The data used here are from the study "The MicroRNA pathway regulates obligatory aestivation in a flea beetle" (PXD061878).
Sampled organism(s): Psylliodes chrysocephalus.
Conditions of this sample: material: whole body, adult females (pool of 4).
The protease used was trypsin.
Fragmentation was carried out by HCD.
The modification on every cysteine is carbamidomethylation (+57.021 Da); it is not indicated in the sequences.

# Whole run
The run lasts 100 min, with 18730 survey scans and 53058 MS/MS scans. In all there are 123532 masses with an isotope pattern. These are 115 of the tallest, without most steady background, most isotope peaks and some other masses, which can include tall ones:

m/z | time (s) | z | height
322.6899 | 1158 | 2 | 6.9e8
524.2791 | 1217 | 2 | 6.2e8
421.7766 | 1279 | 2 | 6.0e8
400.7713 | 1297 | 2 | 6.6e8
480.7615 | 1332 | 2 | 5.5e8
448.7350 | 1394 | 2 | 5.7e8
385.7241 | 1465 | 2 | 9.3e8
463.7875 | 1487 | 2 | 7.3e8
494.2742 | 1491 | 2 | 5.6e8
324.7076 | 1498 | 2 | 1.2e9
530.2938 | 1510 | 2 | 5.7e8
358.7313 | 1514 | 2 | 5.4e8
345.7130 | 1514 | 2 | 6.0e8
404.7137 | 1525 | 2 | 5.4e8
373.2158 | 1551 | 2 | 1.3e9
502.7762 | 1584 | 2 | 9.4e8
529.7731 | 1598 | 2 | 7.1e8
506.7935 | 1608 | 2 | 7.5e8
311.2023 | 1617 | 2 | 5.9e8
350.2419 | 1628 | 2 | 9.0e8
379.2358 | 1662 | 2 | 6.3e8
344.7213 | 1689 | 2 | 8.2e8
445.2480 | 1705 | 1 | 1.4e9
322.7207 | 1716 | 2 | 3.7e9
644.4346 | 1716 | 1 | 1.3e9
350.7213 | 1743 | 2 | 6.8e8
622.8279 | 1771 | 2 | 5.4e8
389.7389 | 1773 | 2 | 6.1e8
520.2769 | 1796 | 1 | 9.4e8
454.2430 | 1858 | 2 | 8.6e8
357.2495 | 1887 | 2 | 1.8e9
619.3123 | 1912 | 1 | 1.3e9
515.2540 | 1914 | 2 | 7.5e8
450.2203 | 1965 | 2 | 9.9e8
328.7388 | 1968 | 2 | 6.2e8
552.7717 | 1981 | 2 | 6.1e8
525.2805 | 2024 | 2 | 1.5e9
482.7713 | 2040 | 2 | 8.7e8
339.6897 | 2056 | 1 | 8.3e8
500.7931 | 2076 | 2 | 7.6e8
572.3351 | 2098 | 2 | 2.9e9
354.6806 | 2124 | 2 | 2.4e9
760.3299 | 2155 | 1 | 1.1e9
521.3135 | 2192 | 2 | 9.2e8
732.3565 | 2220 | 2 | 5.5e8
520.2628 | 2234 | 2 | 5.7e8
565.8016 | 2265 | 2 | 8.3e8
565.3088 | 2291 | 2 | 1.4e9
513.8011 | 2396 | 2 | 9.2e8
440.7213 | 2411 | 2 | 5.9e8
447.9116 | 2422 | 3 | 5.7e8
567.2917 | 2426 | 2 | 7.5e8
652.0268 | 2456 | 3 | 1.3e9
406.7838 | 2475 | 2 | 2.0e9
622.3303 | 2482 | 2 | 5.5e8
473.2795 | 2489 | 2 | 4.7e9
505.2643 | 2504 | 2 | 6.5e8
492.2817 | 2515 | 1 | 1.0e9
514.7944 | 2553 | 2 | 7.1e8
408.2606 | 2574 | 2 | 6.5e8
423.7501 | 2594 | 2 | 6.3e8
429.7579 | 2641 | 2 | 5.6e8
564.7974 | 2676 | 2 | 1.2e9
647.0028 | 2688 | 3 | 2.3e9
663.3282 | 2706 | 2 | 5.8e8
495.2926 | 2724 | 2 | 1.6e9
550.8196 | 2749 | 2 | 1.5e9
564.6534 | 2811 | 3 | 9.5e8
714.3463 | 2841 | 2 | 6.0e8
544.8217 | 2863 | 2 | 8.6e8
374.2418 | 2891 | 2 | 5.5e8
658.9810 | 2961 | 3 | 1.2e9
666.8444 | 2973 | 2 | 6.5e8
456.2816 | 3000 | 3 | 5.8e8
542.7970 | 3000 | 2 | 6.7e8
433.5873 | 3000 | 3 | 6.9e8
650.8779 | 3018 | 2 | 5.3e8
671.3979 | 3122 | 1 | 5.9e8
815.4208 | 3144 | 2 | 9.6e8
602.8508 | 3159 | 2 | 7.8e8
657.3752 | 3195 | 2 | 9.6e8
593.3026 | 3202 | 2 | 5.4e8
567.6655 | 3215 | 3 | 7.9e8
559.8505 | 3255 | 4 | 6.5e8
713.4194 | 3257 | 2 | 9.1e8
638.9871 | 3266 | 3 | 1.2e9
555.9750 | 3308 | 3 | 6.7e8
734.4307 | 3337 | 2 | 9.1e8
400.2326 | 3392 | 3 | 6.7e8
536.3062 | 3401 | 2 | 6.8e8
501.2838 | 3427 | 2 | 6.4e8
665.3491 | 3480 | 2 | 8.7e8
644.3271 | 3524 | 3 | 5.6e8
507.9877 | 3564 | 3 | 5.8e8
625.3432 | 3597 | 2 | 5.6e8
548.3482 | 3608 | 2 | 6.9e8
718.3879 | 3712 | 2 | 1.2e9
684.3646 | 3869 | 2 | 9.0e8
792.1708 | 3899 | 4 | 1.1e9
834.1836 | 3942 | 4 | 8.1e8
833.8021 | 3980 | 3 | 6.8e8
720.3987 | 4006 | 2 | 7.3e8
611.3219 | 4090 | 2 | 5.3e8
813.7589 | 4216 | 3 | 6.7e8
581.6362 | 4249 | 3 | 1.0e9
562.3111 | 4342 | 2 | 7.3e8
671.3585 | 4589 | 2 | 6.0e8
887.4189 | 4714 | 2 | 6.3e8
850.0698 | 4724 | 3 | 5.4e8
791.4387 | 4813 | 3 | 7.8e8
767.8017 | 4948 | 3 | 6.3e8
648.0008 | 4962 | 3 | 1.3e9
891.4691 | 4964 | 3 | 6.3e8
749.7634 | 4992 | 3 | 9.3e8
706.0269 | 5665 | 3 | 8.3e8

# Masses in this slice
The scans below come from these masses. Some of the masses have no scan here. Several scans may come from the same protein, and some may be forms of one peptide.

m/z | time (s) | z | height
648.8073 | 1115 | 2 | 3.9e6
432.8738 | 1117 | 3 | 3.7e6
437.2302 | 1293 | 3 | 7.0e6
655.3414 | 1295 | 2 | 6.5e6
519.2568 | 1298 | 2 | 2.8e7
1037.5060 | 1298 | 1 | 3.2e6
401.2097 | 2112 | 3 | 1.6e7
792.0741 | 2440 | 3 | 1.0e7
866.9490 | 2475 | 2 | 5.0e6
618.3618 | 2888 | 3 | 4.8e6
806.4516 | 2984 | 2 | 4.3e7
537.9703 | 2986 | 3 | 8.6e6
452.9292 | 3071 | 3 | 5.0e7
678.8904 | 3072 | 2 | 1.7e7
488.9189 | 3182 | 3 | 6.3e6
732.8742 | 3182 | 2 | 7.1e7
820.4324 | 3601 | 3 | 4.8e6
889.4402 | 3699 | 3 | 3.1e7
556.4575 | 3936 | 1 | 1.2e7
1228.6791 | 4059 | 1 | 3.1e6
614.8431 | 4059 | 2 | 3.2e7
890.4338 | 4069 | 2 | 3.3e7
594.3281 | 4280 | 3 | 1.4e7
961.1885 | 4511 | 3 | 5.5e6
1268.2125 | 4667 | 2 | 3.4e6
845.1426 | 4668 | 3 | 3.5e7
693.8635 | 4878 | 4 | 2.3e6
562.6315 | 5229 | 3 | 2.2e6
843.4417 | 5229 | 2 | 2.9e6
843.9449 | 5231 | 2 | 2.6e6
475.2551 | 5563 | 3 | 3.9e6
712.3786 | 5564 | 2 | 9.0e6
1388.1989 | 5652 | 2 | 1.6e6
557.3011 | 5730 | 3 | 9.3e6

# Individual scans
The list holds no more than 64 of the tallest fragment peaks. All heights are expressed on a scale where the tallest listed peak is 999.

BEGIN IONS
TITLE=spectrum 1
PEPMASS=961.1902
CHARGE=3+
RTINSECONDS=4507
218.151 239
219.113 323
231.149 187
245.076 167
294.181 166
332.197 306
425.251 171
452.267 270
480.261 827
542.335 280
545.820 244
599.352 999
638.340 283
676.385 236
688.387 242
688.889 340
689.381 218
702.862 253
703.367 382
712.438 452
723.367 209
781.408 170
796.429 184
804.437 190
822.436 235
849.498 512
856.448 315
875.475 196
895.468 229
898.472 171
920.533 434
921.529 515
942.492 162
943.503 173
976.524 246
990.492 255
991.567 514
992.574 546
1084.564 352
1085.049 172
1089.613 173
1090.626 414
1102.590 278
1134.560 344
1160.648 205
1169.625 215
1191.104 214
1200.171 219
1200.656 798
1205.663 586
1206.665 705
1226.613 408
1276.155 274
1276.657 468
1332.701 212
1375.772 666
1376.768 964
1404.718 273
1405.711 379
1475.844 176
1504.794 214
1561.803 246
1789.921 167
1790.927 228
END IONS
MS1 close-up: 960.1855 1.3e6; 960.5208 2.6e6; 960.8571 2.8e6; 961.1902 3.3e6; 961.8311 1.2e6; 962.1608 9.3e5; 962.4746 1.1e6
Suggested sequence: KFGFPVGAATLADEVGIDVAAHIGPNLAK isolated at M+3
Probability: 0.99
Protein: Trifunctional enzyme subunit alpha, mitochondrial (PSYICH_LOCUS4018, A0A9P0CMP8)
Ions assigned: y2 218.151, y5 542.335, y6 599.352, y7 712.438, y8 849.498, y8²⁺ 425.251, y9 920.533, y10 991.567, y11 1090.626, y11²⁺ 545.820, y12 1205.663, y14 1375.772, y14²⁺ 688.387, y18 1789.921, y18²⁺ 895.468, b4 480.261, b6 676.385, b8 804.437, b9 875.475, b10 976.524, b11 1089.613, b12 1160.648, b13²⁺ 638.340, b14 1404.718, b14²⁺ 702.862, y19-NH3²⁺ 943.503, a4 452.267, DE internal 245.076, y14²⁺ isotope 688.889, b14²⁺ isotope 703.367, y9 isotope 921.529, y10 isotope 992.574, y12 isotope 1206.665, y14 isotope 1376.768, b14 isotope 1405.711, y18 isotope 1790.927

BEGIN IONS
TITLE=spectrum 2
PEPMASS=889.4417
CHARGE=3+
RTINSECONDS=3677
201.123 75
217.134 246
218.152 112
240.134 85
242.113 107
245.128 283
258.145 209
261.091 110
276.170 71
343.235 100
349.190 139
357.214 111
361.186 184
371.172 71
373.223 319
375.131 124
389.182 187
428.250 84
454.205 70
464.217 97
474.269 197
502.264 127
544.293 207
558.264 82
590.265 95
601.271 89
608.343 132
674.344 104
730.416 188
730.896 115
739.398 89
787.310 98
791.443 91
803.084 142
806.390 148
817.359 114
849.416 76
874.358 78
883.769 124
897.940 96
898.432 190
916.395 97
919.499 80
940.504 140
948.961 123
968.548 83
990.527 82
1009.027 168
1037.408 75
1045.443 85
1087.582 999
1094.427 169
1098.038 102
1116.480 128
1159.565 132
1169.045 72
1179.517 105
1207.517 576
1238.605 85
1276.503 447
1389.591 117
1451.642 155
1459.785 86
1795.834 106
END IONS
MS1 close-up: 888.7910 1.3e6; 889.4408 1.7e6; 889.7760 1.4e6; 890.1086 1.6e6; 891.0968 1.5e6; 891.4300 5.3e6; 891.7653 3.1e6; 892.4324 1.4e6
Suggested sequence: MENFQHSYGLPFKPAQTLLDMAK
Probability: 0.99
Protein: Trifunctional enzyme subunit alpha, mitochondrial (PSYICH_LOCUS4018, A0A9P0CMP8)
Ions assigned: y2 218.152, y3 349.190, y4 464.217, y7 791.443, y8 919.499, y9 990.527, y10 1087.582, y10²⁺ 544.293, y11²⁺ 608.343, y13 1459.785, y13²⁺ 730.416, y17²⁺ 940.504, y18²⁺ 1009.027, b2 261.091, b3 375.131, b6 787.310, b7 874.358, b8 1037.408, b9 1094.427, b10 1207.517, b12 1451.642, b20²⁺ 1159.565, y2-NH3 201.123, a10 1179.517, precursor-NH3³⁺ 883.769, PF-CO internal 217.134, PF internal 245.128, FK internal 276.170, PFK internal 373.223

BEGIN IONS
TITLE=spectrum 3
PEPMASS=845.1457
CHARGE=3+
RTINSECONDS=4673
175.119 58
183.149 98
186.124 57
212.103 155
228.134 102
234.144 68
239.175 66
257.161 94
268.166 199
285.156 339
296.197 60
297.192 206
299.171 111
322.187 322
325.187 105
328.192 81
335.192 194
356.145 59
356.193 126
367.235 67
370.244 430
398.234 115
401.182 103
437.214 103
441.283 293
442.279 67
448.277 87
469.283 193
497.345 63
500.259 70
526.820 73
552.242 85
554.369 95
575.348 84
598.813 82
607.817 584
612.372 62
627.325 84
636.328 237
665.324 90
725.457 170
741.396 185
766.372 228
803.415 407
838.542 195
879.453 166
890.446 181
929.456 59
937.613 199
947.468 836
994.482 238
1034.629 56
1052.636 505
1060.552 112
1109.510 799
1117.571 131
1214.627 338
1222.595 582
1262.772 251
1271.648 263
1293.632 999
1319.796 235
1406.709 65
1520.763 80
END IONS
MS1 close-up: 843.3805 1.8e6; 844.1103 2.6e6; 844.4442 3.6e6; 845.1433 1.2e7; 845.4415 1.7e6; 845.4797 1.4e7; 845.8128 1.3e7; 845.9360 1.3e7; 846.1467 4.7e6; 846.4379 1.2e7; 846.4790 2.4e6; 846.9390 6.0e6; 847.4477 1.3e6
Suggested sequence: KLGVVDLLVDPLGPGLGSPEEITSK
Probability: 0.99
Protein: Trifunctional enzyme subunit alpha, mitochondrial (PSYICH_LOCUS4018, A0A9P0CMP8)
Ions assigned: y2 234.144, y3 335.192, y4 448.277, y7 803.415, y8 890.446, y9 947.468, y10 1060.552, y11 1117.571, y12 1214.627, y12²⁺ 607.817, y13 1271.648, y13²⁺ 636.328, y15²⁺ 741.396, b5 497.345, b6 612.372, b7 725.457, b8 838.542, b9 937.613, b10 1052.636, b10²⁺ 526.820, b11²⁺ 575.348, b12 1262.772, b13 1319.796, y8-NH3²⁺ 437.214, y9-H2O 929.456, y12-H2O²⁺ 598.813, y13-H2O²⁺ 627.325, b10-H2O 1034.629, GPG internal 212.103, PLG internal 268.166, LGPG internal 325.187, PEE internal 356.145
Likely also present: GLGGIAIDDLTLDDFR [z=2] - y1 175.119, b3 228.134, b4 285.156, y2 322.187, y4 552.242, y5 665.324, y6 766.372, y7 879.453, y8 994.482, y9 1109.510, y10 1222.595, y11 1293.632, y12 1406.709, y14 1520.763

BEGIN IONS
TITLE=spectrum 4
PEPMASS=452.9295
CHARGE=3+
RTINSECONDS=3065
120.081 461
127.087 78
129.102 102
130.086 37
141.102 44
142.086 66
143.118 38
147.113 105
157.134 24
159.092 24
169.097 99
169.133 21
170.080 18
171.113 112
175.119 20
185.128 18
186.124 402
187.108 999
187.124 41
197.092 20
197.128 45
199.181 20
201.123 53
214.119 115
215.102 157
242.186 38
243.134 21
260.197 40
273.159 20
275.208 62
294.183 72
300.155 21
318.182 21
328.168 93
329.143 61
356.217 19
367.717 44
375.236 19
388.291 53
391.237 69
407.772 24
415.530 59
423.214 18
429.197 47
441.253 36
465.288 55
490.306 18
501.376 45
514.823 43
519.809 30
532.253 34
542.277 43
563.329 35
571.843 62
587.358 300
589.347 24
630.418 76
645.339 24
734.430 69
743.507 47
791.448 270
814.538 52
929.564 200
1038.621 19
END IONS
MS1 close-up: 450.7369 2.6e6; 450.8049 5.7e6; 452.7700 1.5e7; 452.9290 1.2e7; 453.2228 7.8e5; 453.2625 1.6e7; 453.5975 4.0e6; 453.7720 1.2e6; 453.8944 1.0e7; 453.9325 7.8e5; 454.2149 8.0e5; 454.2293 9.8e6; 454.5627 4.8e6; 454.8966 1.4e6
Suggested sequence: DVNVDALEILKK
Probability: 0.99
Protein: Trifunctional enzyme subunit alpha, mitochondrial (PSYICH_LOCUS4018, A0A9P0CMP8)
Ions assigned: y1 147.113, y2 275.208, y3 388.291, y4 501.376, y5 630.418, y6 743.507, y7 814.538, y7²⁺ 407.772, y8 929.564, y8²⁺ 465.288, y9²⁺ 514.823, y10²⁺ 571.843, b2 215.102, b3 329.143, y1-H2O 129.102, y1-NH3 130.086, y10-NH3²⁺ 563.329, b2-H2O 197.092, a2 187.108, DAL internal 300.155, LEI internal 356.217, DALE internal 429.197

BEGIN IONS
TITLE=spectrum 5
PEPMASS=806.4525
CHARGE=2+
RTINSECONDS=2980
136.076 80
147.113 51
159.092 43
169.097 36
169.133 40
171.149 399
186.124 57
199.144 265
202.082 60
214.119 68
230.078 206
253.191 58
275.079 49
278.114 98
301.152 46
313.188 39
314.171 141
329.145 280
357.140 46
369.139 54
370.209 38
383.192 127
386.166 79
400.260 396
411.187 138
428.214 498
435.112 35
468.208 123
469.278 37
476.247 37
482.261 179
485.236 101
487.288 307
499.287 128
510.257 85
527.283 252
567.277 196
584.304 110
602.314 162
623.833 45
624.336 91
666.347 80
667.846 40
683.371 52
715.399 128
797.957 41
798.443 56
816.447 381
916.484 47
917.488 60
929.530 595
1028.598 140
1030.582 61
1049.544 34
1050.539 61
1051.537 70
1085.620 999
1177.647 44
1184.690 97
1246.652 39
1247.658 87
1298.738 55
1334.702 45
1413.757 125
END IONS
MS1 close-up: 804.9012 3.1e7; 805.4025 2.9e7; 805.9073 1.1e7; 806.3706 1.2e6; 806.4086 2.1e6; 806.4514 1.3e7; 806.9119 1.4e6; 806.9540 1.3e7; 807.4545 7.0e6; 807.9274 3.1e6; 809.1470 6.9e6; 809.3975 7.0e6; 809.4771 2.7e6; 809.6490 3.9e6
Suggested sequence: VVDNVGVITIDSPGVK
Probability: 0.99
Protein: Trifunctional enzyme subunit alpha, mitochondrial (PSYICH_LOCUS4018, A0A9P0CMP8)
Ions assigned: y1 147.113, y4 400.260, y5 487.288, y6 602.314, y7 715.399, y8 816.447, y9 929.530, y10 1028.598, y11 1085.620, y12 1184.690, y13 1298.738, y14 1413.757, b2 199.144, b3 314.171, b4 428.214, b5 527.283, b6 584.304, b7 683.371, y5-H2O 469.278, y8-H2O 798.443, b4-NH3 411.187, b5-NH3 510.257, b6-NH3 567.277, b7-NH3 666.347, a2 171.149, a5 499.287, NV-CO internal 186.124, DN-CO internal 202.082, NV internal 214.119, DN internal 230.078, VDN internal 329.145, DSPG internal 357.140, NVGV internal 370.209, DNVG internal 386.166

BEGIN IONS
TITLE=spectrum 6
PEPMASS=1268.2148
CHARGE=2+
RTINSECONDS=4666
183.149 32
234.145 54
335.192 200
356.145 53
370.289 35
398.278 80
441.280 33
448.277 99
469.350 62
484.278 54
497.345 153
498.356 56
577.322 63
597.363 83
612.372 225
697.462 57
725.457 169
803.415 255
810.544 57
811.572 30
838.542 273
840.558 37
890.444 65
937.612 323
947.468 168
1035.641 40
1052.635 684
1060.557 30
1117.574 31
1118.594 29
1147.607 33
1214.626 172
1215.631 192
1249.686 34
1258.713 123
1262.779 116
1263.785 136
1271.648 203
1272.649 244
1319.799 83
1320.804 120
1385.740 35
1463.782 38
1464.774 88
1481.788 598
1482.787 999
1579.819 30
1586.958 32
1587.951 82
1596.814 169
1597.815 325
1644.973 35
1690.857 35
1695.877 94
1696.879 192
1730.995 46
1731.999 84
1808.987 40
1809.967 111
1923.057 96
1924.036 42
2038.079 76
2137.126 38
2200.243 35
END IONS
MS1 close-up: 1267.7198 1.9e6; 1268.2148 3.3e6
Suggested sequence: KLGVVDLLVDPLGPGLGSPEEITSK isolated at M+2
Probability: 0.99
Protein: Trifunctional enzyme subunit alpha, mitochondrial (PSYICH_LOCUS4018, A0A9P0CMP8)
Ions assigned: y2 234.145, y3 335.192, y4 448.277, y5 577.322, y7 803.415, y8 890.444, y9 947.468, y10 1060.557, y11 1117.574, y12 1214.626, y13 1271.648, y15 1481.788, y16 1596.814, y17 1695.877, b4 398.278, b5 497.345, b6 612.372, b7 725.457, b8 838.542, b9 937.612, b10 1052.635, b12 1262.779, b13 1319.799, b16 1586.958, b18 1730.995, y15-H2O 1463.782, y15-NH3 1464.774, a5 469.350, a7 697.462, a8 810.544, PEE internal 356.145, y12 isotope 1215.631, b12 isotope 1263.785, y13 isotope 1272.649, b13 isotope 1320.804, y15 isotope 1482.787, b16 isotope 1587.951, y16 isotope 1597.815, y17 isotope 1696.879, b18 isotope 1731.999

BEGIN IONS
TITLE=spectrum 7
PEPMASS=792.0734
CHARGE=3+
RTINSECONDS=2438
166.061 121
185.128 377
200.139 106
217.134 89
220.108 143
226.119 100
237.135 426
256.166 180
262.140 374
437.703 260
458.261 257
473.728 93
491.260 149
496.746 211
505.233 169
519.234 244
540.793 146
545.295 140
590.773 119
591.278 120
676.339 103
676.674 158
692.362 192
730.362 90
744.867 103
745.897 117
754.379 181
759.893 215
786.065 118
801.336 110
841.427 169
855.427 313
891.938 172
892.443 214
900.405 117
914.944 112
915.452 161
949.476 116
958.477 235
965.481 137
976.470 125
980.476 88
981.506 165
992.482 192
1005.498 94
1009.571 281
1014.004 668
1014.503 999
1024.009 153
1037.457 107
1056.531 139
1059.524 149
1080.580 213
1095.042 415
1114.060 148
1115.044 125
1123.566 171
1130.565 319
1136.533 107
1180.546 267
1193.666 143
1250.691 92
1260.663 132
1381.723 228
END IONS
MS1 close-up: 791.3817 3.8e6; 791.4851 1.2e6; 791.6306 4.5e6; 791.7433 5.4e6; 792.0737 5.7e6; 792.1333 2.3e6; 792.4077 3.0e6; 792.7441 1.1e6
Suggested sequence: IAAASARPENVIGMHYFSPVDK isolated at M+1
Probability: 0.99
Protein: Trifunctional enzyme subunit alpha, mitochondrial (PSYICH_LOCUS4018, A0A9P0CMP8)
Ions assigned: y2 262.140, y4 458.261, y5 545.295, y6 692.362, y7 855.427, y8 992.482, y8²⁺ 496.746, y10 1180.546, y10²⁺ 590.773, y18²⁺ 1024.009, y19²⁺ 1059.524, y20²⁺ 1095.042, y20³⁺ 730.362, y21²⁺ 1130.565, b2 185.128, b3 256.166, b10 981.506, b10²⁺ 491.260, b11 1080.580, b11²⁺ 540.793, b12 1193.666, b13 1250.691, b14 1381.723, b15²⁺ 759.893, b16²⁺ 841.427, b18²⁺ 958.477, b20²⁺ 1056.531, b21²⁺ 1114.060, y13-H2O²⁺ 744.867, b18-H2O²⁺ 949.476, precursor-NH3³⁺ 786.065, y10²⁺ isotope 591.278

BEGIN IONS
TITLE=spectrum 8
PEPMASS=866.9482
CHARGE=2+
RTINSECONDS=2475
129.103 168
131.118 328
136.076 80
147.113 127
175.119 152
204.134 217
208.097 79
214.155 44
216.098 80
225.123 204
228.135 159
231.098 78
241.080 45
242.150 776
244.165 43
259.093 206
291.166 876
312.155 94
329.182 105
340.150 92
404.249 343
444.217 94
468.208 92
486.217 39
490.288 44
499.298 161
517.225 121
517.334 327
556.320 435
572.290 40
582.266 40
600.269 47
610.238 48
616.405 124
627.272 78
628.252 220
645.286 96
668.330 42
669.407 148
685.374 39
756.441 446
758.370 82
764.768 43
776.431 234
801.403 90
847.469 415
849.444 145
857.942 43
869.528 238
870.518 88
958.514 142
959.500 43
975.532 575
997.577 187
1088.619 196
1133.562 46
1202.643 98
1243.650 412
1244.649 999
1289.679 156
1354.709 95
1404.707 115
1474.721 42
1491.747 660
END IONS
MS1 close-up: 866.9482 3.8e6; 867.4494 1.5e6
Suggested sequence: IQSDSNIQACVLISGK
Probability: 0.99
Protein: Trifunctional enzyme subunit alpha, mitochondrial (PSYICH_LOCUS4018, A0A9P0CMP8)
Ions assigned: y1 147.113, y2 204.134, y3 291.166, y4 404.249, y5 517.334, y6 616.405, y7 776.431, y8 847.469, y9 975.532, y10 1088.619, y11 1202.643, y12 1289.679, y13 1404.707, y14 1491.747, b2 242.150, b3 329.182, b4 444.217, b6 645.286, b7 758.370, y1-H2O 129.103, y9-NH3 958.514, y14-NH3 1474.721, y15-H2O²⁺ 801.403, b2-NH3 225.123, b3-NH3 312.155, b6-H2O 627.272, b6-NH3 628.252, a2 214.155, precursor-H2O²⁺ 857.942, QS internal 216.098, NI internal 228.135

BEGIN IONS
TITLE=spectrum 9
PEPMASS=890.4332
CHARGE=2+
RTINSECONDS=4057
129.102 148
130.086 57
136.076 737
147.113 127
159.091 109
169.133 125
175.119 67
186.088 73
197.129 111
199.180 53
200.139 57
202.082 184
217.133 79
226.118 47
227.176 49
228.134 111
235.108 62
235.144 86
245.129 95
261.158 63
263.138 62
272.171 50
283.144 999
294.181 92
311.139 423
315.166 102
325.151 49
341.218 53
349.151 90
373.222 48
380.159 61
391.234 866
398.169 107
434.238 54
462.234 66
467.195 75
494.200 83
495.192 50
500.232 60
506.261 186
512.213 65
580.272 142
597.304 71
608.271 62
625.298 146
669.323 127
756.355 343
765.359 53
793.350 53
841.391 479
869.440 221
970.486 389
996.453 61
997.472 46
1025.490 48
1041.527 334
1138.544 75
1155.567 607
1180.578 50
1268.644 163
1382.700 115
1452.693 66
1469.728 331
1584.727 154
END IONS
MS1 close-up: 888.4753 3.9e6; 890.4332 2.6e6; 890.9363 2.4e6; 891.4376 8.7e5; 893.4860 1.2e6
Suggested sequence: YFSNLNATLSYDPFK
Probability: 0.99
Protein: Trifunctional enzyme subunit alpha, mitochondrial (PSYICH_LOCUS4018, A0A9P0CMP8)
Ions assigned: y1 147.113, y2 294.181, y3 391.234, y4 506.261, y5 669.323, y6 756.355, y7 869.440, y8 970.486, y9 1041.527, y10 1155.567, y11 1268.644, y12 1382.700, y13 1469.728, b2 311.139, b3 398.169, b4 512.213, b5 625.298, y1-H2O 129.102, y1-NH3 130.086, y3-H2O 373.222, y10-NH3 1138.544, y13-NH3 1452.693, b3-H2O 380.159, b4-H2O 494.200, b4-NH3 495.192, b5-NH3 608.271, b7-NH3 793.350, a2 283.144, a5 597.304, NA internal 186.088, NL-CO internal 200.139, SN internal 202.082, PF-CO internal 217.133, NL internal 228.134, FS internal 235.108, PF internal 245.129, SNL internal 315.166, FSN internal 349.151, FSNL internal 462.234, Imm-Y 136.076

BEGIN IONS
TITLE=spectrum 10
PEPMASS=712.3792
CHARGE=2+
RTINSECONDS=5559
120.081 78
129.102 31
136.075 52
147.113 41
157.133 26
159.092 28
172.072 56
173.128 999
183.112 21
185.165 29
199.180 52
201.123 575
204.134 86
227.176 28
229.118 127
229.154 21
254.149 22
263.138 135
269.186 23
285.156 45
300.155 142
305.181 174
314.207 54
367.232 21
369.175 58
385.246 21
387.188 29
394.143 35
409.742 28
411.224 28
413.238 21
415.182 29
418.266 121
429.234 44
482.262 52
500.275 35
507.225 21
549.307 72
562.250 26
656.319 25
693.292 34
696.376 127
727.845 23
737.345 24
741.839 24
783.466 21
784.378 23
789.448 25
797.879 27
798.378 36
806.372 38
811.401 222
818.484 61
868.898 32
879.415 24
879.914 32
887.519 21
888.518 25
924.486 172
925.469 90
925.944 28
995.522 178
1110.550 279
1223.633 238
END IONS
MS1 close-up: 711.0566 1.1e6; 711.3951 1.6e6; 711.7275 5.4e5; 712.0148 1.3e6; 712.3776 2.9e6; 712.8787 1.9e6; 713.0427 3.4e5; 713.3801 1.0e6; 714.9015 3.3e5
Suggested sequence: SILDALDFMLTGK
Probability: 0.99
Protein: Trifunctional enzyme subunit alpha, mitochondrial (PSYICH_LOCUS4018, A0A9P0CMP8)
Ions assigned: y1 147.113, y2 204.134, y3 305.181, y4 418.266, y5 549.307, y6 696.376, y7 811.401, y8 924.486, y9 995.522, y10 1110.550, y11 1223.633, b2 201.123, b3 314.207, b4 429.234, b5 500.275, y1-H2O 129.102, b2-H2O 183.112, b4-H2O 411.224, b5-H2O 482.262, a2 173.128, IL-CO internal 199.180, IL internal 227.176, LD internal 229.118, LDA internal 300.155, DFM internal 394.143, ILDA internal 413.238, DALD internal 415.182, LDFM internal 507.225, Imm-F 120.081

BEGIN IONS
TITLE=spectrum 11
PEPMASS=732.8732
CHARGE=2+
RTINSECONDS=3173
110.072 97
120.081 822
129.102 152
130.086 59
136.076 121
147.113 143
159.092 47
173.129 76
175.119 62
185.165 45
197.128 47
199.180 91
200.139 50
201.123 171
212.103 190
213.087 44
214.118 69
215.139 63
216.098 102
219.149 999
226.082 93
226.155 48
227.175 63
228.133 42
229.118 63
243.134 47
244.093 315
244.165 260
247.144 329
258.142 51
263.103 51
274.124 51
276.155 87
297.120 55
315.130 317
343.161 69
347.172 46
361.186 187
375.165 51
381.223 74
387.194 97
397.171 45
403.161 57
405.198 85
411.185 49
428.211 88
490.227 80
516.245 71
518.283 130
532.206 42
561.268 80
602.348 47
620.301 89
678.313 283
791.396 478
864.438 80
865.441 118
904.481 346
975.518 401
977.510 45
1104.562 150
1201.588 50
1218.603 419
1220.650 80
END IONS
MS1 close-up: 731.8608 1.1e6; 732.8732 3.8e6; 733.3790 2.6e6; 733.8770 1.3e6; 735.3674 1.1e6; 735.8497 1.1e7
Suggested sequence: FVNEAILCLEEK
Probability: 0.99
Protein: Trifunctional enzyme subunit alpha, mitochondrial (PSYICH_LOCUS4018, A0A9P0CMP8)
Ions assigned: y1 147.113, y2 276.155, y3 405.198, y4 518.283, y5 678.313, y6 791.396, y7 904.481, y8 975.518, y9 1104.562, y10 1218.603, b2 247.144, b3 361.186, b4 490.227, b5 561.268, y1-H2O 129.102, y1-NH3 130.086, y2-H2O 258.142, y10-NH3 1201.588, a2 219.149, IL-CO internal 199.180, VN internal 214.118, LE-CO internal 215.139, NE-CO internal 216.098, NE-H2O internal 226.082, IL internal 227.175, LE internal 243.134, NE internal 244.093, LC internal 274.124, NEA-H2O internal 297.120, NEA internal 315.130, VNE internal 343.161, NEAI internal 428.211, LCLE internal 516.245, CLEE internal 532.206, Imm-F 120.081

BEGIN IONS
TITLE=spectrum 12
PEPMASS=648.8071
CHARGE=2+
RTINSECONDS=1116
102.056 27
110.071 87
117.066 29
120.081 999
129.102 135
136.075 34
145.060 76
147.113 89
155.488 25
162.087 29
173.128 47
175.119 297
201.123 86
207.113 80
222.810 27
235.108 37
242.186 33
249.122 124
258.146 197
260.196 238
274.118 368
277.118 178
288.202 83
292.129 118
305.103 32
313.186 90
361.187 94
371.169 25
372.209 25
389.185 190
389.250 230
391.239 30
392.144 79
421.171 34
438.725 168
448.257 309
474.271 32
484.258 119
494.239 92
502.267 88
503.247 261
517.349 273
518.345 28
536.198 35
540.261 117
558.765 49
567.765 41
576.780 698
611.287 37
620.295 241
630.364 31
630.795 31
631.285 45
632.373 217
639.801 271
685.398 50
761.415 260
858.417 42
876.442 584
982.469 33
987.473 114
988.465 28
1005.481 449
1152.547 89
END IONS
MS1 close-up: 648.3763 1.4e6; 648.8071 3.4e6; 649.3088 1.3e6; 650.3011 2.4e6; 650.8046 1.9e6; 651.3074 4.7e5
Suggested sequence: GSFEDEDKTLR
Probability: 0.99
Protein: Trifunctional enzyme subunit alpha, mitochondrial (PSYICH_LOCUS4018, A0A9P0CMP8)
Ions assigned: y1 175.119, y2 288.202, y3 389.250, y4 517.349, y5 632.373, y6 761.415, y7 876.442, y7²⁺ 438.725, y8 1005.481, y8²⁺ 503.247, y9 1152.547, y9²⁺ 576.780, y10²⁺ 620.295, b2 145.060, b3 292.129, b4 421.171, b5 536.198, y6-H2O²⁺ 372.209, y8-H2O 987.473, y8-NH3 988.465, y8-H2O²⁺ 494.239, y10-H2O²⁺ 611.287, b3-H2O 274.118, a2 117.066, precursor-H2O²⁺ 639.801, SF-CO internal 207.113, SF internal 235.108, FE-CO internal 249.122, FE internal 277.118, FED internal 392.144, Imm-E 102.056, Imm-F 120.081

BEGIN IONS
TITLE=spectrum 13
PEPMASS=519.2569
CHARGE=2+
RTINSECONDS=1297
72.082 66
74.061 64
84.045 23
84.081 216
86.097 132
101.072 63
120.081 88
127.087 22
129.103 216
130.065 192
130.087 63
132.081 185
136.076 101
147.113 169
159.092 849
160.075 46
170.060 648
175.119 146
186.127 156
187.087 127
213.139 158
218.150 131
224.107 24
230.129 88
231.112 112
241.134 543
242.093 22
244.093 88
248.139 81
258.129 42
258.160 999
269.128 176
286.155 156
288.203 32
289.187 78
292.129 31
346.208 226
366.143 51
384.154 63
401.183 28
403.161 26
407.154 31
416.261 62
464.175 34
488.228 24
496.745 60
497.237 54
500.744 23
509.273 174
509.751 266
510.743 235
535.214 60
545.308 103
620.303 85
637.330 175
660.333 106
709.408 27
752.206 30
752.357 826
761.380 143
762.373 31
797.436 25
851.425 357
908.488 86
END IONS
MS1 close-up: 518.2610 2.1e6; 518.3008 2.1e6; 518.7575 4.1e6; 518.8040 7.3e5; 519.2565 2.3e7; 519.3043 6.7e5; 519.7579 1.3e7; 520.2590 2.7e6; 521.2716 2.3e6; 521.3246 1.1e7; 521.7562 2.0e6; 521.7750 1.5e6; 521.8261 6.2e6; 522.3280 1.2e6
Suggested sequence: WVDQYGAAK
Probability: 0.99
Protein: Trifunctional enzyme subunit alpha, mitochondrial (PSYICH_LOCUS4018, A0A9P0CMP8)
Ions assigned: y1 147.113, y2 218.150, y3 289.187, y4 346.208, y5 509.273, y6 637.330, y7 752.357, y8 851.425, b2 286.155, b3 401.183, y1-H2O 129.103, y1-NH3 130.087, y6-NH3 620.303, a2 258.160, precursor-NH3²⁺ 510.743, DQ internal 244.093, QY internal 292.129, DQY internal 407.154, DQYG internal 464.175, Imm-V 72.082, Imm-Q-NH3 84.045, Imm-K-NH3 84.081, Imm-Q 101.072, Imm-Y 136.076, Imm-W 159.092

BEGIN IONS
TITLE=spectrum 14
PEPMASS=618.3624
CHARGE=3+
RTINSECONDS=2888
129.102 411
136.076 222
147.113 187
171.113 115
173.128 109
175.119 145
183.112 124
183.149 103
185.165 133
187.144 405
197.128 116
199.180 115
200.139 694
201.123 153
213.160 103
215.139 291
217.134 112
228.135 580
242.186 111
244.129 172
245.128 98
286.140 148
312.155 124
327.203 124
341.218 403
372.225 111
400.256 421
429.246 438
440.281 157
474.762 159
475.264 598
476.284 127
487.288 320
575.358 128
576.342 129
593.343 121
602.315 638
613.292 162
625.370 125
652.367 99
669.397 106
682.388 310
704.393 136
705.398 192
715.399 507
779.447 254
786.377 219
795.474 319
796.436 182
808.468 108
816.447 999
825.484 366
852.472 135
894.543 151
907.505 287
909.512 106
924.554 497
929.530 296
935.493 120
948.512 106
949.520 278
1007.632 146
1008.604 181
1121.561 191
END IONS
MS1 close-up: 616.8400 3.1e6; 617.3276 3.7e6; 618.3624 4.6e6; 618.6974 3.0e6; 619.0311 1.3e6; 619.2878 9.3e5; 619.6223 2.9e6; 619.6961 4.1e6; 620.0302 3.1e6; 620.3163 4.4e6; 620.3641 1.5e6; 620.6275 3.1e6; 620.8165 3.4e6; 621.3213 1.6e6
Compared with scan 5, the neutral mass is about 241.17 Da heavier. Recurring here: that scan's y1, y4, y5, y6, y7, y8 and y9. Shifted by that mass: that scan's b4 to 669.397 (b6 here), b6 to 825.484 (b8 here), b7 to 924.554 (b9 here).
Suggested sequence: LKVVDNVGVITIDSPGVK
Probability: 0.99
Protein: Trifunctional enzyme subunit alpha, mitochondrial (PSYICH_LOCUS4018, A0A9P0CMP8)
Ions assigned: y1 147.113, y4 400.256, y5 487.288, y6 602.315, y7 715.399, y8 816.447, y9 929.530, b2 242.186, b6 669.397, b8 825.484, b9 924.554, y1-H2O 129.102, b6-NH3 652.367
Likely also present: IGDPFEVSTIR [z=2] - b2 171.113, y1 175.119, b3 286.140, y4 476.284, y6 704.393, y8 948.512

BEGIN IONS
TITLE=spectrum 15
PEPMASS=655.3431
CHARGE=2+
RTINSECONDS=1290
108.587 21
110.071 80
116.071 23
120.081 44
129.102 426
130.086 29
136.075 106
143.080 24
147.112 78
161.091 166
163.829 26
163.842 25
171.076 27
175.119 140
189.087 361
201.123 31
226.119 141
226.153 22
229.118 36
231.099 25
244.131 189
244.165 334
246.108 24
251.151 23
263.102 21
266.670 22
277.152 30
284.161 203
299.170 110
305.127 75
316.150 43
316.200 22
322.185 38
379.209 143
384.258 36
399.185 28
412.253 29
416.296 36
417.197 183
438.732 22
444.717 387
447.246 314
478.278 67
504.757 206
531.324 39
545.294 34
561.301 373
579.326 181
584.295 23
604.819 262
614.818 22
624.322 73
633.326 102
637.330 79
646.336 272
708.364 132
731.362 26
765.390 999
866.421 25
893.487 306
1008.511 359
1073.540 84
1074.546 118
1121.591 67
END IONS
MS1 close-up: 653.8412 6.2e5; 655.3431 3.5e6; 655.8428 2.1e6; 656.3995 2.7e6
Suggested sequence: TSLDKGETVGFR
Probability: 0.99
Protein: Trifunctional enzyme subunit alpha, mitochondrial (PSYICH_LOCUS4018, A0A9P0CMP8)
Ions assigned: y1 175.119, y2 322.185, y3 379.209, y4 478.278, y5 579.326, y6 708.364, y7 765.390, y8 893.487, y8²⁺ 447.246, y9 1008.511, y9²⁺ 504.757, y10 1121.591, y10²⁺ 561.301, y11²⁺ 604.819, b2 189.087, b4 417.197, b5 545.294, b7 731.362, y8-NH3²⁺ 438.732, b2-H2O 171.076, b3-H2O 284.161, b4-H2O 399.185, a2 161.091, precursor-H2O²⁺ 646.336, SL internal 201.123, LD internal 229.118, ET internal 231.099, DK internal 244.131, SLD internal 316.150, Imm-F 120.081

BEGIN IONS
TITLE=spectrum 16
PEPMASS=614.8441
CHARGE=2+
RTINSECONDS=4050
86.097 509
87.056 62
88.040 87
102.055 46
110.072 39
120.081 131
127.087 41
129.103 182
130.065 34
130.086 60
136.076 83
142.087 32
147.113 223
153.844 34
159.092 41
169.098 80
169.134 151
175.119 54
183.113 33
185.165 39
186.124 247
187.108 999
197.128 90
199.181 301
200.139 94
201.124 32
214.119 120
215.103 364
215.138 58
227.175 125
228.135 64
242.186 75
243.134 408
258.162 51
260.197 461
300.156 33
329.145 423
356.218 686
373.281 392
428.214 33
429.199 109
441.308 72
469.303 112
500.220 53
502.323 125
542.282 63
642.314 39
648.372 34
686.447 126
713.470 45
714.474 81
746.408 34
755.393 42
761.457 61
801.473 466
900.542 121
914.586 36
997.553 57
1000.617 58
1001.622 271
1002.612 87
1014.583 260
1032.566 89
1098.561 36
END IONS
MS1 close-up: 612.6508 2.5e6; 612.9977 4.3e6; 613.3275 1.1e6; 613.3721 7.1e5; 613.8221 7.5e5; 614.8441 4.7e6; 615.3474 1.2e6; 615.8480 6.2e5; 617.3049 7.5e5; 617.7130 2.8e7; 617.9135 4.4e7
Relative to scan 4, the neutral mass is about 128.09 Da lighter. The peaks in common include scan 4's b2, b3 and y1. Moved by the same mass: that scan's y3 to 260.197 (y2 here), y4 to 373.281 (y3 here), y5 to 502.323 (y4 here), y7 to 686.447 (y6 here), y8 to 801.473 (y7 here).
Suggested sequence: DVNVDALEILK
Probability: 0.99
Protein: Trifunctional enzyme subunit alpha, mitochondrial (PSYICH_LOCUS4018, A0A9P0CMP8)
Ions assigned: y1 147.113, y2 260.197, y3 373.281, y4 502.323, y6 686.447, y7 801.473, y8 900.542, y9 1014.583, b2 215.103, b3 329.145, b4 428.214, y1-H2O 129.103, y1-NH3 130.086, y2-H2O 242.186, y9-NH3 997.553, a1 88.040, a2 187.108, VN-CO internal 186.124, IL-CO internal 199.181, VN internal 214.119, LE-CO internal 215.138, IL internal 227.175, LE internal 243.134, DAL internal 300.156, LEI internal 356.218, DALE internal 429.199, LEIL internal 469.303, Imm-L/I 86.097, Imm-N 87.056, Imm-E 102.055

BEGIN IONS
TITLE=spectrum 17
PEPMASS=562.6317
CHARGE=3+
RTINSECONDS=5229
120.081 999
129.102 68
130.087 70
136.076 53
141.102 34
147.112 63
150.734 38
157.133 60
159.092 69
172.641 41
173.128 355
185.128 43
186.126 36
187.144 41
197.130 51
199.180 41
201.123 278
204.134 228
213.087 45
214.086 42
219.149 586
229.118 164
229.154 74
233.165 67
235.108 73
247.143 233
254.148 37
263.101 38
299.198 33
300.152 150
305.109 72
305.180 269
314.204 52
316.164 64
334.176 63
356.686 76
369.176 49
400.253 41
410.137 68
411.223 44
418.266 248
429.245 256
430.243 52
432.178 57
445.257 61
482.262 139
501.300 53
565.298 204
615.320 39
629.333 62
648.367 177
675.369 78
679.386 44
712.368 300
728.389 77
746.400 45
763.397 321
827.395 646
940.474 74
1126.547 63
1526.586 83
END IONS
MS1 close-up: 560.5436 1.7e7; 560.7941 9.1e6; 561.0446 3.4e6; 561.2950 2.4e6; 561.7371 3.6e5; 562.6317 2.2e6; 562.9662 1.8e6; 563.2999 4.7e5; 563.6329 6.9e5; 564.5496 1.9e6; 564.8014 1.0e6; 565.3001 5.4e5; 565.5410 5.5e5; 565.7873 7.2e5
Compared with scan 10, this peptide measures about 262.13 Da heavier. Recurring here: that scan's y1, y2, y3 and y4.
Suggested sequence: FVSILDALDFM[Oxidation]LTGK
Probability: 0.99
Protein: Trifunctional enzyme subunit alpha, mitochondrial (PSYICH_LOCUS4018, A0A9P0CMP8)
Ions assigned: y1 147.112, y2 204.134, y3 305.180, y4 418.266, y5 565.298, y6 712.368, y6²⁺ 356.686, y7 827.395, y8 940.474, y10 1126.547, b2 247.143, b3 334.176, b6 675.369, b7 746.400, y1-H2O 129.102, y1-NH3 130.087, y4-H2O 400.253, y4-NH3²⁺ 201.123, y5-CH4SO 501.300, y6-CH4SO 648.367, y7-CH4SO 763.397, b3-H2O 316.164, b4-H2O 429.245, b7-H2O 728.389, a2 219.149, AL-CO internal 157.133, AL internal 185.128, LD internal 229.118, DF-CO internal 235.108, DF internal 263.101, LDA internal 300.152, SIL internal 314.204, DFM[Oxidation] internal 410.137, Imm-F 120.081

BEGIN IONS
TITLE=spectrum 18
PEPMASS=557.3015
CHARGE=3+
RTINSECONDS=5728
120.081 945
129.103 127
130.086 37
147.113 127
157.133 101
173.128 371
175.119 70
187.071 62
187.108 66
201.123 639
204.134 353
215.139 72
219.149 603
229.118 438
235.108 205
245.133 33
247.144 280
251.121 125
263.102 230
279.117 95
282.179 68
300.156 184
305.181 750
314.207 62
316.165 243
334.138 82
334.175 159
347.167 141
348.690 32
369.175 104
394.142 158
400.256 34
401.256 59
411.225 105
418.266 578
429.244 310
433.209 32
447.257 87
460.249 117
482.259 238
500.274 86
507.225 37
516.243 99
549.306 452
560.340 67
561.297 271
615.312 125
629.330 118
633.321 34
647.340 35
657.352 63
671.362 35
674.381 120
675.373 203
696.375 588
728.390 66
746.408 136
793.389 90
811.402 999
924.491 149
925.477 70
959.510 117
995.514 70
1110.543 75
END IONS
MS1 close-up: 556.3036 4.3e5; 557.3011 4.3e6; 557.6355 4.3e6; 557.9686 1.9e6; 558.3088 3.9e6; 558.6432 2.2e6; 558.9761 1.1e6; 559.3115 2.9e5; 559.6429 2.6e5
Relative to scan 17, this peptide measures about 15.99 Da lighter. Recurring here: that scan's b2, b3, b6, b7, y1, y2, y3 and y4. Shifted by that mass, divided by the ion's charge: that scan's y5 to 549.306, y6 to 696.375, y6²⁺ to 348.690, y7 to 811.402, y8 to 924.491.
Suggested sequence: FVSILDALDFMLTGK
Probability: 0.99
Protein: Trifunctional enzyme subunit alpha, mitochondrial (PSYICH_LOCUS4018, A0A9P0CMP8)
Ions assigned: y1 147.113, y2 204.134, y3 305.181, y4 418.266, y5 549.306, y6 696.375, y6²⁺ 348.690, y7 811.402, y8 924.491, y9 995.514, y10 1110.543, b2 247.144, b3 334.175, b4 447.257, b5 560.340, b6 675.373, b7 746.408, y1-H2O 129.103, y1-NH3 130.086, y2-NH3 187.108, y4-H2O 400.256, y4-NH3²⁺ 201.123, y7-H2O 793.389, b3-H2O 316.165, b4-H2O 429.244, b6-H2O 657.352, b7-H2O 728.390, a2 219.149, DA internal 187.071, LT internal 215.139, LD internal 229.118, DF-CO internal 235.108, ML internal 245.133, FM-CO internal 251.121, DF internal 263.102, FM internal 279.117, LDA internal 300.156, SIL internal 314.207, DFM internal 394.142, LDFM internal 507.225, Imm-F 120.081

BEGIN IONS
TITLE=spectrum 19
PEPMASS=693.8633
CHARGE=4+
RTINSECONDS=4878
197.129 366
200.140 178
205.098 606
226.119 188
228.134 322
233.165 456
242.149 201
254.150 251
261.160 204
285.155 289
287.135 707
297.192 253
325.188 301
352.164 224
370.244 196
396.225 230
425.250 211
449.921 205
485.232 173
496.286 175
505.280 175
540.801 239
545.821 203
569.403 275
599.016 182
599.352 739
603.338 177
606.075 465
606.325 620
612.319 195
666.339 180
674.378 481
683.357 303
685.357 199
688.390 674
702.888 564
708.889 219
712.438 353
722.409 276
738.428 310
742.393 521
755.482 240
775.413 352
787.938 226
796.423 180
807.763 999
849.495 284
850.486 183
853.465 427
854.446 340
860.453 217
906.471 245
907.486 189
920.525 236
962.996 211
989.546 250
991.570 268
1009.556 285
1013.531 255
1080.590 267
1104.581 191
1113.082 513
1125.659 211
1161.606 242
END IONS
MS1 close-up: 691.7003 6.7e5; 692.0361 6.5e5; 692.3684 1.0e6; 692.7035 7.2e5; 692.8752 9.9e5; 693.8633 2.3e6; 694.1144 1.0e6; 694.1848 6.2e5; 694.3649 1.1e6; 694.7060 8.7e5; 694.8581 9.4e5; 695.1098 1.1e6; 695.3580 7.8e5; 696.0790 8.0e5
Suggested sequence: FGFPVGAATLADEVGIDVAAHIGPNLAK with a sodium ion in place of a proton (+21.982 Da) (unlocalised)
Probability: 0.90
Protein: Trifunctional enzyme subunit alpha, mitochondrial (PSYICH_LOCUS4018, A0A9P0CMP8)
Ions assigned: y6 599.352, y7 712.438, y8 849.495, y8²⁺ 425.250, y9 920.525, y10 991.570, y10²⁺ 496.286, y11²⁺ 545.821, y12²⁺ 603.338, y14²⁺ 688.390, y18²⁺ 906.471, y19²⁺ 962.996, y20²⁺ 1013.531, y23²⁺ 1113.082, y23³⁺ 742.393, y24³⁺ 775.413, y25³⁺ 807.763, y25⁴⁺ 606.075, b2 205.098, b3 352.164, y2-H2O 200.140, y23-NH3²⁺ 1104.581, VGA internal 228.134, VAA internal 242.149, PVG internal 254.150, PNL internal 325.188, PNLA internal 396.225, y25⁴⁺ isotope 606.325

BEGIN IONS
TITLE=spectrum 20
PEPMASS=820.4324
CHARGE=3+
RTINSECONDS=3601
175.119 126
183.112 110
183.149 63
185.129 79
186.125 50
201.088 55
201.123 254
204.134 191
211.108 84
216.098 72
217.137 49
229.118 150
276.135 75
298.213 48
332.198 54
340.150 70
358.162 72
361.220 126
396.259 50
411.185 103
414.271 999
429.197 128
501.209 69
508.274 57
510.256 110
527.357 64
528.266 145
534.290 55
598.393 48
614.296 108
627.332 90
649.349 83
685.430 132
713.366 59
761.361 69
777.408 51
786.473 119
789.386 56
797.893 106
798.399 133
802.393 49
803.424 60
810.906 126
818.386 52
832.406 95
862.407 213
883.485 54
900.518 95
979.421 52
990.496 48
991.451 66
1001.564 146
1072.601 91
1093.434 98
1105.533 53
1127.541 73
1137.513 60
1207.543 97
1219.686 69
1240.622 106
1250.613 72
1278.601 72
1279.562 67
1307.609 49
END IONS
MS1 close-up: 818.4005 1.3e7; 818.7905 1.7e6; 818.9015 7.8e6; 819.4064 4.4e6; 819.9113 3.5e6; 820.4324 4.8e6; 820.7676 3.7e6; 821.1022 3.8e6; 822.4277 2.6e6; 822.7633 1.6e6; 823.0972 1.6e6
Suggested sequence: EVEAVVKPDCIFATNTSAIPIGK
Probability: 0.99
Protein: Trifunctional enzyme subunit alpha, mitochondrial (PSYICH_LOCUS4018, A0A9P0CMP8)
Ions assigned: y2 204.134, y4 414.271, y5 527.357, y6 598.393, y7 685.430, y8 786.473, y9 900.518, y10 1001.564, y11 1072.601, b2 229.118, b3 358.162, b4 429.197, b5 528.266, b6 627.332, b10 1127.541, b11 1240.622, y2-H2O 186.125, y4-H2O 396.259, y9-NH3 883.485, b2-H2O 211.108, b3-H2O 340.150, b4-H2O 411.185, b5-H2O 510.256, a2 201.123, AI internal 185.129, EA internal 201.088, TN internal 216.098, IFA internal 332.198, KPDC internal 501.209

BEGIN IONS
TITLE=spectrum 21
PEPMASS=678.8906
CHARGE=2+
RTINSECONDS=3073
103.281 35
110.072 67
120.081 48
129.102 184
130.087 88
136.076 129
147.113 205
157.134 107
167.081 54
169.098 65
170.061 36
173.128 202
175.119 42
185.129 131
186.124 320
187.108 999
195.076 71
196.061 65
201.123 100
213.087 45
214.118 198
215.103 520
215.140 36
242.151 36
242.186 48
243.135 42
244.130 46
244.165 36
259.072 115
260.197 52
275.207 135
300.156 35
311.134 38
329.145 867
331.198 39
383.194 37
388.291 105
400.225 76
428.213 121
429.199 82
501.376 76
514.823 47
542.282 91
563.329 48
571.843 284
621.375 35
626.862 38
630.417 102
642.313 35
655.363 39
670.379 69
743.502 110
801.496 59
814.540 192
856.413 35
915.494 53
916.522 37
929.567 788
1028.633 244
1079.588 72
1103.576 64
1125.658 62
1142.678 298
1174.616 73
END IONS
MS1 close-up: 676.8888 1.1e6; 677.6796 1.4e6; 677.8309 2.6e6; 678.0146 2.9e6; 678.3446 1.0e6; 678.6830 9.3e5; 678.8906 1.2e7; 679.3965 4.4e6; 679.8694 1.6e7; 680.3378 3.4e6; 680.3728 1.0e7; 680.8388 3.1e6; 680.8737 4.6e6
The same neutral mass as scan 4, in a different charge state and at about the same time. The peaks in common include that scan's y3, y4, y5, y6, y7, y8, y9²⁺ and y10²⁺.
Suggested sequence: DVNVDALEILKK
Probability: 0.99
Protein: Trifunctional enzyme subunit alpha, mitochondrial (PSYICH_LOCUS4018, A0A9P0CMP8)
Ions assigned: y1 147.113, y2 275.207, y3 388.291, y4 501.376, y5 630.417, y6 743.502, y7 814.540, y8 929.567, y9 1028.633, y9²⁺ 514.823, y10 1142.678, y10²⁺ 571.843, y11²⁺ 621.375, b2 215.103, b3 329.145, b4 428.213, y1-H2O 129.102, y1-NH3 130.087, y10-NH3 1125.658, y10-NH3²⁺ 563.329, b3-H2O 311.134, a2 187.108, precursor-NH3²⁺ 670.379, AL-CO internal 157.134, AL internal 185.129, VN-CO internal 186.124, VN internal 214.118, LE-CO internal 215.140, LK internal 242.186, LE internal 243.135, DAL internal 300.156, DALE internal 429.199

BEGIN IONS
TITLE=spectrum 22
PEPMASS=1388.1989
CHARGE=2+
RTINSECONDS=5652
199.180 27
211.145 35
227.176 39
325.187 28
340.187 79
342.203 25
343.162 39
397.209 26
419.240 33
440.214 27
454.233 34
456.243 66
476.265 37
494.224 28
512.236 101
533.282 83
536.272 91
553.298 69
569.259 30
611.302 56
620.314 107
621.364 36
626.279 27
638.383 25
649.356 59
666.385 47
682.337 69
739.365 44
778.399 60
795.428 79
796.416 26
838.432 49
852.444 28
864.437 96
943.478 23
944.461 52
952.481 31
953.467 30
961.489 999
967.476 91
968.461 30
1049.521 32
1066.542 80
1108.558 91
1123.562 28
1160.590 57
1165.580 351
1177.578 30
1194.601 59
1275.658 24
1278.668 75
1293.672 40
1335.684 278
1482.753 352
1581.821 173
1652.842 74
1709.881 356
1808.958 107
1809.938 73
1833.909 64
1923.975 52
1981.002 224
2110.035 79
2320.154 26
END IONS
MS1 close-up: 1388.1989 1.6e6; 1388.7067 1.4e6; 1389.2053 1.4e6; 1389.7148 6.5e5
Suggested sequence: ILDNPLEGDVGAVFGLGFPPFSGGPFR
Probability: 0.90
Protein: Trifunctional enzyme subunit alpha, mitochondrial (PSYICH_LOCUS4018, A0A9P0CMP8)
Ions assigned: y3 419.240, y4 476.265, y5 533.282, y6 620.314, y8 864.437, y9 961.489, y10 1108.558, y11 1165.580, y12 1278.668, y13 1335.684, y14 1482.753, y15 1581.821, y17 1709.881, y18 1808.958, y19 1923.975, y20 1981.002, y21 2110.035, y23²⁺ 1160.590, b2 227.176, b3 342.203, b4 456.243, b5 553.298, b6 666.385, b7 795.428, b8 852.444, b9 967.476, b10 1066.542, b11 1123.562, b12 1194.601, b13 1293.672, y9-H2O 943.478, y9-NH3 944.461, b5-NH3 536.272, b6-NH3 649.356, b7-NH3 778.399, b10-NH3 1049.521, b12-NH3 1177.578, b13-H2O 1275.658, a2 199.180, a6 638.383, PL internal 211.145, NPL internal 325.187, PLE internal 340.187, LDN internal 343.162, PLEG internal 397.209, LDNP internal 440.214, NPLE internal 454.233, PLEGD internal 512.236, PLEGDV internal 611.302

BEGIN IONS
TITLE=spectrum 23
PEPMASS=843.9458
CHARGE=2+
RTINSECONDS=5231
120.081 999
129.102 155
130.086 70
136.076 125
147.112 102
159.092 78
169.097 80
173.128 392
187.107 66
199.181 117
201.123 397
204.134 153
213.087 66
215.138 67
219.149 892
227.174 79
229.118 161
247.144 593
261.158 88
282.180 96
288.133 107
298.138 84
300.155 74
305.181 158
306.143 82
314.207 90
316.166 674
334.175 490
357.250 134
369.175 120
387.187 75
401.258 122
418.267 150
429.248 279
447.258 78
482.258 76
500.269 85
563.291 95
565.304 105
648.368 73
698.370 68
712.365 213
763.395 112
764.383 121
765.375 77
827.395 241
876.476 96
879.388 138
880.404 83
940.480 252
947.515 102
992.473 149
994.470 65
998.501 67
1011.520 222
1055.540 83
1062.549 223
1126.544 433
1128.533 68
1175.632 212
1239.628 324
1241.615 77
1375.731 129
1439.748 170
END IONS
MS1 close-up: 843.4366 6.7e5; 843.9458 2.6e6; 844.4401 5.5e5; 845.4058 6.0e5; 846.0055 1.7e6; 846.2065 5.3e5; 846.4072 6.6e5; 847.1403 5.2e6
Suggested sequence: FVSILDALDFM[Oxidation]LTGK isolated at M+1
Probability: 0.99
Protein: Trifunctional enzyme subunit alpha, mitochondrial (PSYICH_LOCUS4018, A0A9P0CMP8)
Ions assigned: y1 147.112, y2 204.134, y3 305.181, y4 418.267, y5 565.304, y6 712.365, y7 827.395, y8 940.480, y9 1011.520, y10 1126.544, y11 1239.628, y13 1439.748, b2 247.144, b3 334.175, b4 447.258, y1-H2O 129.102, y1-NH3 130.086, y2-NH3 187.107, y6-CH4SO 648.368, y7-CH4SO 763.395, y9-CH4SO 947.515, y10-CH4SO 1062.549, y11-CH4SO 1175.632, b3-H2O 316.166, b4-H2O 429.248, a2 219.149, SI-CO internal 173.128, IL-CO internal 199.181, SI internal 201.123, LT internal 215.138, IL internal 227.174, LD internal 229.118, LDA internal 300.155, SIL internal 314.207, Imm-F 120.081

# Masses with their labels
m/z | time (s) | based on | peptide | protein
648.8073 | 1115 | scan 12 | GSFEDEDKTLR | Trifunctional enzyme subunit alpha, mitochondrial (A0A9P0CMP8)
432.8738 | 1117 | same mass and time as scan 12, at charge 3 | GSFEDEDKTLR | Trifunctional enzyme subunit alpha, mitochondrial (A0A9P0CMP8)
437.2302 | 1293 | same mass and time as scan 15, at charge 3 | TSLDKGETVGFR | Trifunctional enzyme subunit alpha, mitochondrial (A0A9P0CMP8)
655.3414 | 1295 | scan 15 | TSLDKGETVGFR | Trifunctional enzyme subunit alpha, mitochondrial (A0A9P0CMP8)
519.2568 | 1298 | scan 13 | WVDQYGAAK | Trifunctional enzyme subunit alpha, mitochondrial (A0A9P0CMP8)
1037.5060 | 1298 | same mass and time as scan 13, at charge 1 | WVDQYGAAK | Trifunctional enzyme subunit alpha, mitochondrial (A0A9P0CMP8)
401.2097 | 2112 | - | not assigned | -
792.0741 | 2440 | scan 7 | IAAASARPENVIGMHYFSPVDK isolated at M+1 | Trifunctional enzyme subunit alpha, mitochondrial (A0A9P0CMP8)
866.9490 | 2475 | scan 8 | IQSDSNIQACVLISGK | Trifunctional enzyme subunit alpha, mitochondrial (A0A9P0CMP8)
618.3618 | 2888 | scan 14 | LKVVDNVGVITIDSPGVK | Trifunctional enzyme subunit alpha, mitochondrial (A0A9P0CMP8)
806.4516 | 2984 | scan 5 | VVDNVGVITIDSPGVK | Trifunctional enzyme subunit alpha, mitochondrial (A0A9P0CMP8)
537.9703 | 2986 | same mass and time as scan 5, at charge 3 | VVDNVGVITIDSPGVK | Trifunctional enzyme subunit alpha, mitochondrial (A0A9P0CMP8)
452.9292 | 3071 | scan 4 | DVNVDALEILKK | Trifunctional enzyme subunit alpha, mitochondrial (A0A9P0CMP8)
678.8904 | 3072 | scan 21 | DVNVDALEILKK | Trifunctional enzyme subunit alpha, mitochondrial (A0A9P0CMP8)
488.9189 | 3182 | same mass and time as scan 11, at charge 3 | FVNEAILCLEEK | Trifunctional enzyme subunit alpha, mitochondrial (A0A9P0CMP8)
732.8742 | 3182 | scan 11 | FVNEAILCLEEK | Trifunctional enzyme subunit alpha, mitochondrial (A0A9P0CMP8)
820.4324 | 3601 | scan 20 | EVEAVVKPDCIFATNTSAIPIGK | Trifunctional enzyme subunit alpha, mitochondrial (A0A9P0CMP8)
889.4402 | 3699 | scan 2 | MENFQHSYGLPFKPAQTLLDMAK | Trifunctional enzyme subunit alpha, mitochondrial (A0A9P0CMP8)
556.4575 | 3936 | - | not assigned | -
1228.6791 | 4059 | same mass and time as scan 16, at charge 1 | DVNVDALEILK | Trifunctional enzyme subunit alpha, mitochondrial (A0A9P0CMP8)
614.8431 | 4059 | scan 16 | DVNVDALEILK | Trifunctional enzyme subunit alpha, mitochondrial (A0A9P0CMP8)
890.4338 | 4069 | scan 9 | YFSNLNATLSYDPFK | Trifunctional enzyme subunit alpha, mitochondrial (A0A9P0CMP8)
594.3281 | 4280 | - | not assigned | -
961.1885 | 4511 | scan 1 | KFGFPVGAATLADEVGIDVAAHIGPNLAK isolated at M+3 | Trifunctional enzyme subunit alpha, mitochondrial (A0A9P0CMP8)
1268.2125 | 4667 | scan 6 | KLGVVDLLVDPLGPGLGSPEEITSK isolated at M+2 | Trifunctional enzyme subunit alpha, mitochondrial (A0A9P0CMP8)
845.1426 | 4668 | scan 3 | KLGVVDLLVDPLGPGLGSPEEITSK | Trifunctional enzyme subunit alpha, mitochondrial (A0A9P0CMP8)
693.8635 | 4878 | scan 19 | FGFPVGAATLADEVGIDVAAHIGPNLAK + a sodium ion in place of a proton (+21.982 Da) (site open) | Trifunctional enzyme subunit alpha, mitochondrial (A0A9P0CMP8)
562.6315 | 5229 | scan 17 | FVSILDALDFM[Oxidation]LTGK | Trifunctional enzyme subunit alpha, mitochondrial (A0A9P0CMP8)
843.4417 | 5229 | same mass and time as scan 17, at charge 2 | FVSILDALDFM[Oxidation]LTGK | Trifunctional enzyme subunit alpha, mitochondrial (A0A9P0CMP8)
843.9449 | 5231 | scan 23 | FVSILDALDFM[Oxidation]LTGK isolated at M+1 | Trifunctional enzyme subunit alpha, mitochondrial (A0A9P0CMP8)
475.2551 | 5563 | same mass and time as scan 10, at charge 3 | SILDALDFMLTGK | Trifunctional enzyme subunit alpha, mitochondrial (A0A9P0CMP8)
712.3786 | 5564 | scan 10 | SILDALDFMLTGK | Trifunctional enzyme subunit alpha, mitochondrial (A0A9P0CMP8)
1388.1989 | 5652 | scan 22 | ILDNPLEGDVGAVFGLGFPPFSGGPFR | Trifunctional enzyme subunit alpha, mitochondrial (A0A9P0CMP8)
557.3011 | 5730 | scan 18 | FVSILDALDFMLTGK | Trifunctional enzyme subunit alpha, mitochondrial (A0A9P0CMP8)

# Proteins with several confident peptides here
- Scans 1, 2, 3, 4, 5, 6, 7, 8, 9, 10, 11, 12, 13, 14, 15, 16, 17, 18, 19, 20, 21, 22 and 23: 19 peptides of Trifunctional enzyme subunit alpha, mitochondrial (PSYICH_LOCUS4018, A0A9P0CMP8). These scans cover residues 38-55, 74-89, 186-200, 209-233, 305-316, 420-434, 456-500, 572-600, 642-653, 660-670, 675-722 and 727-749 of its 758 residues.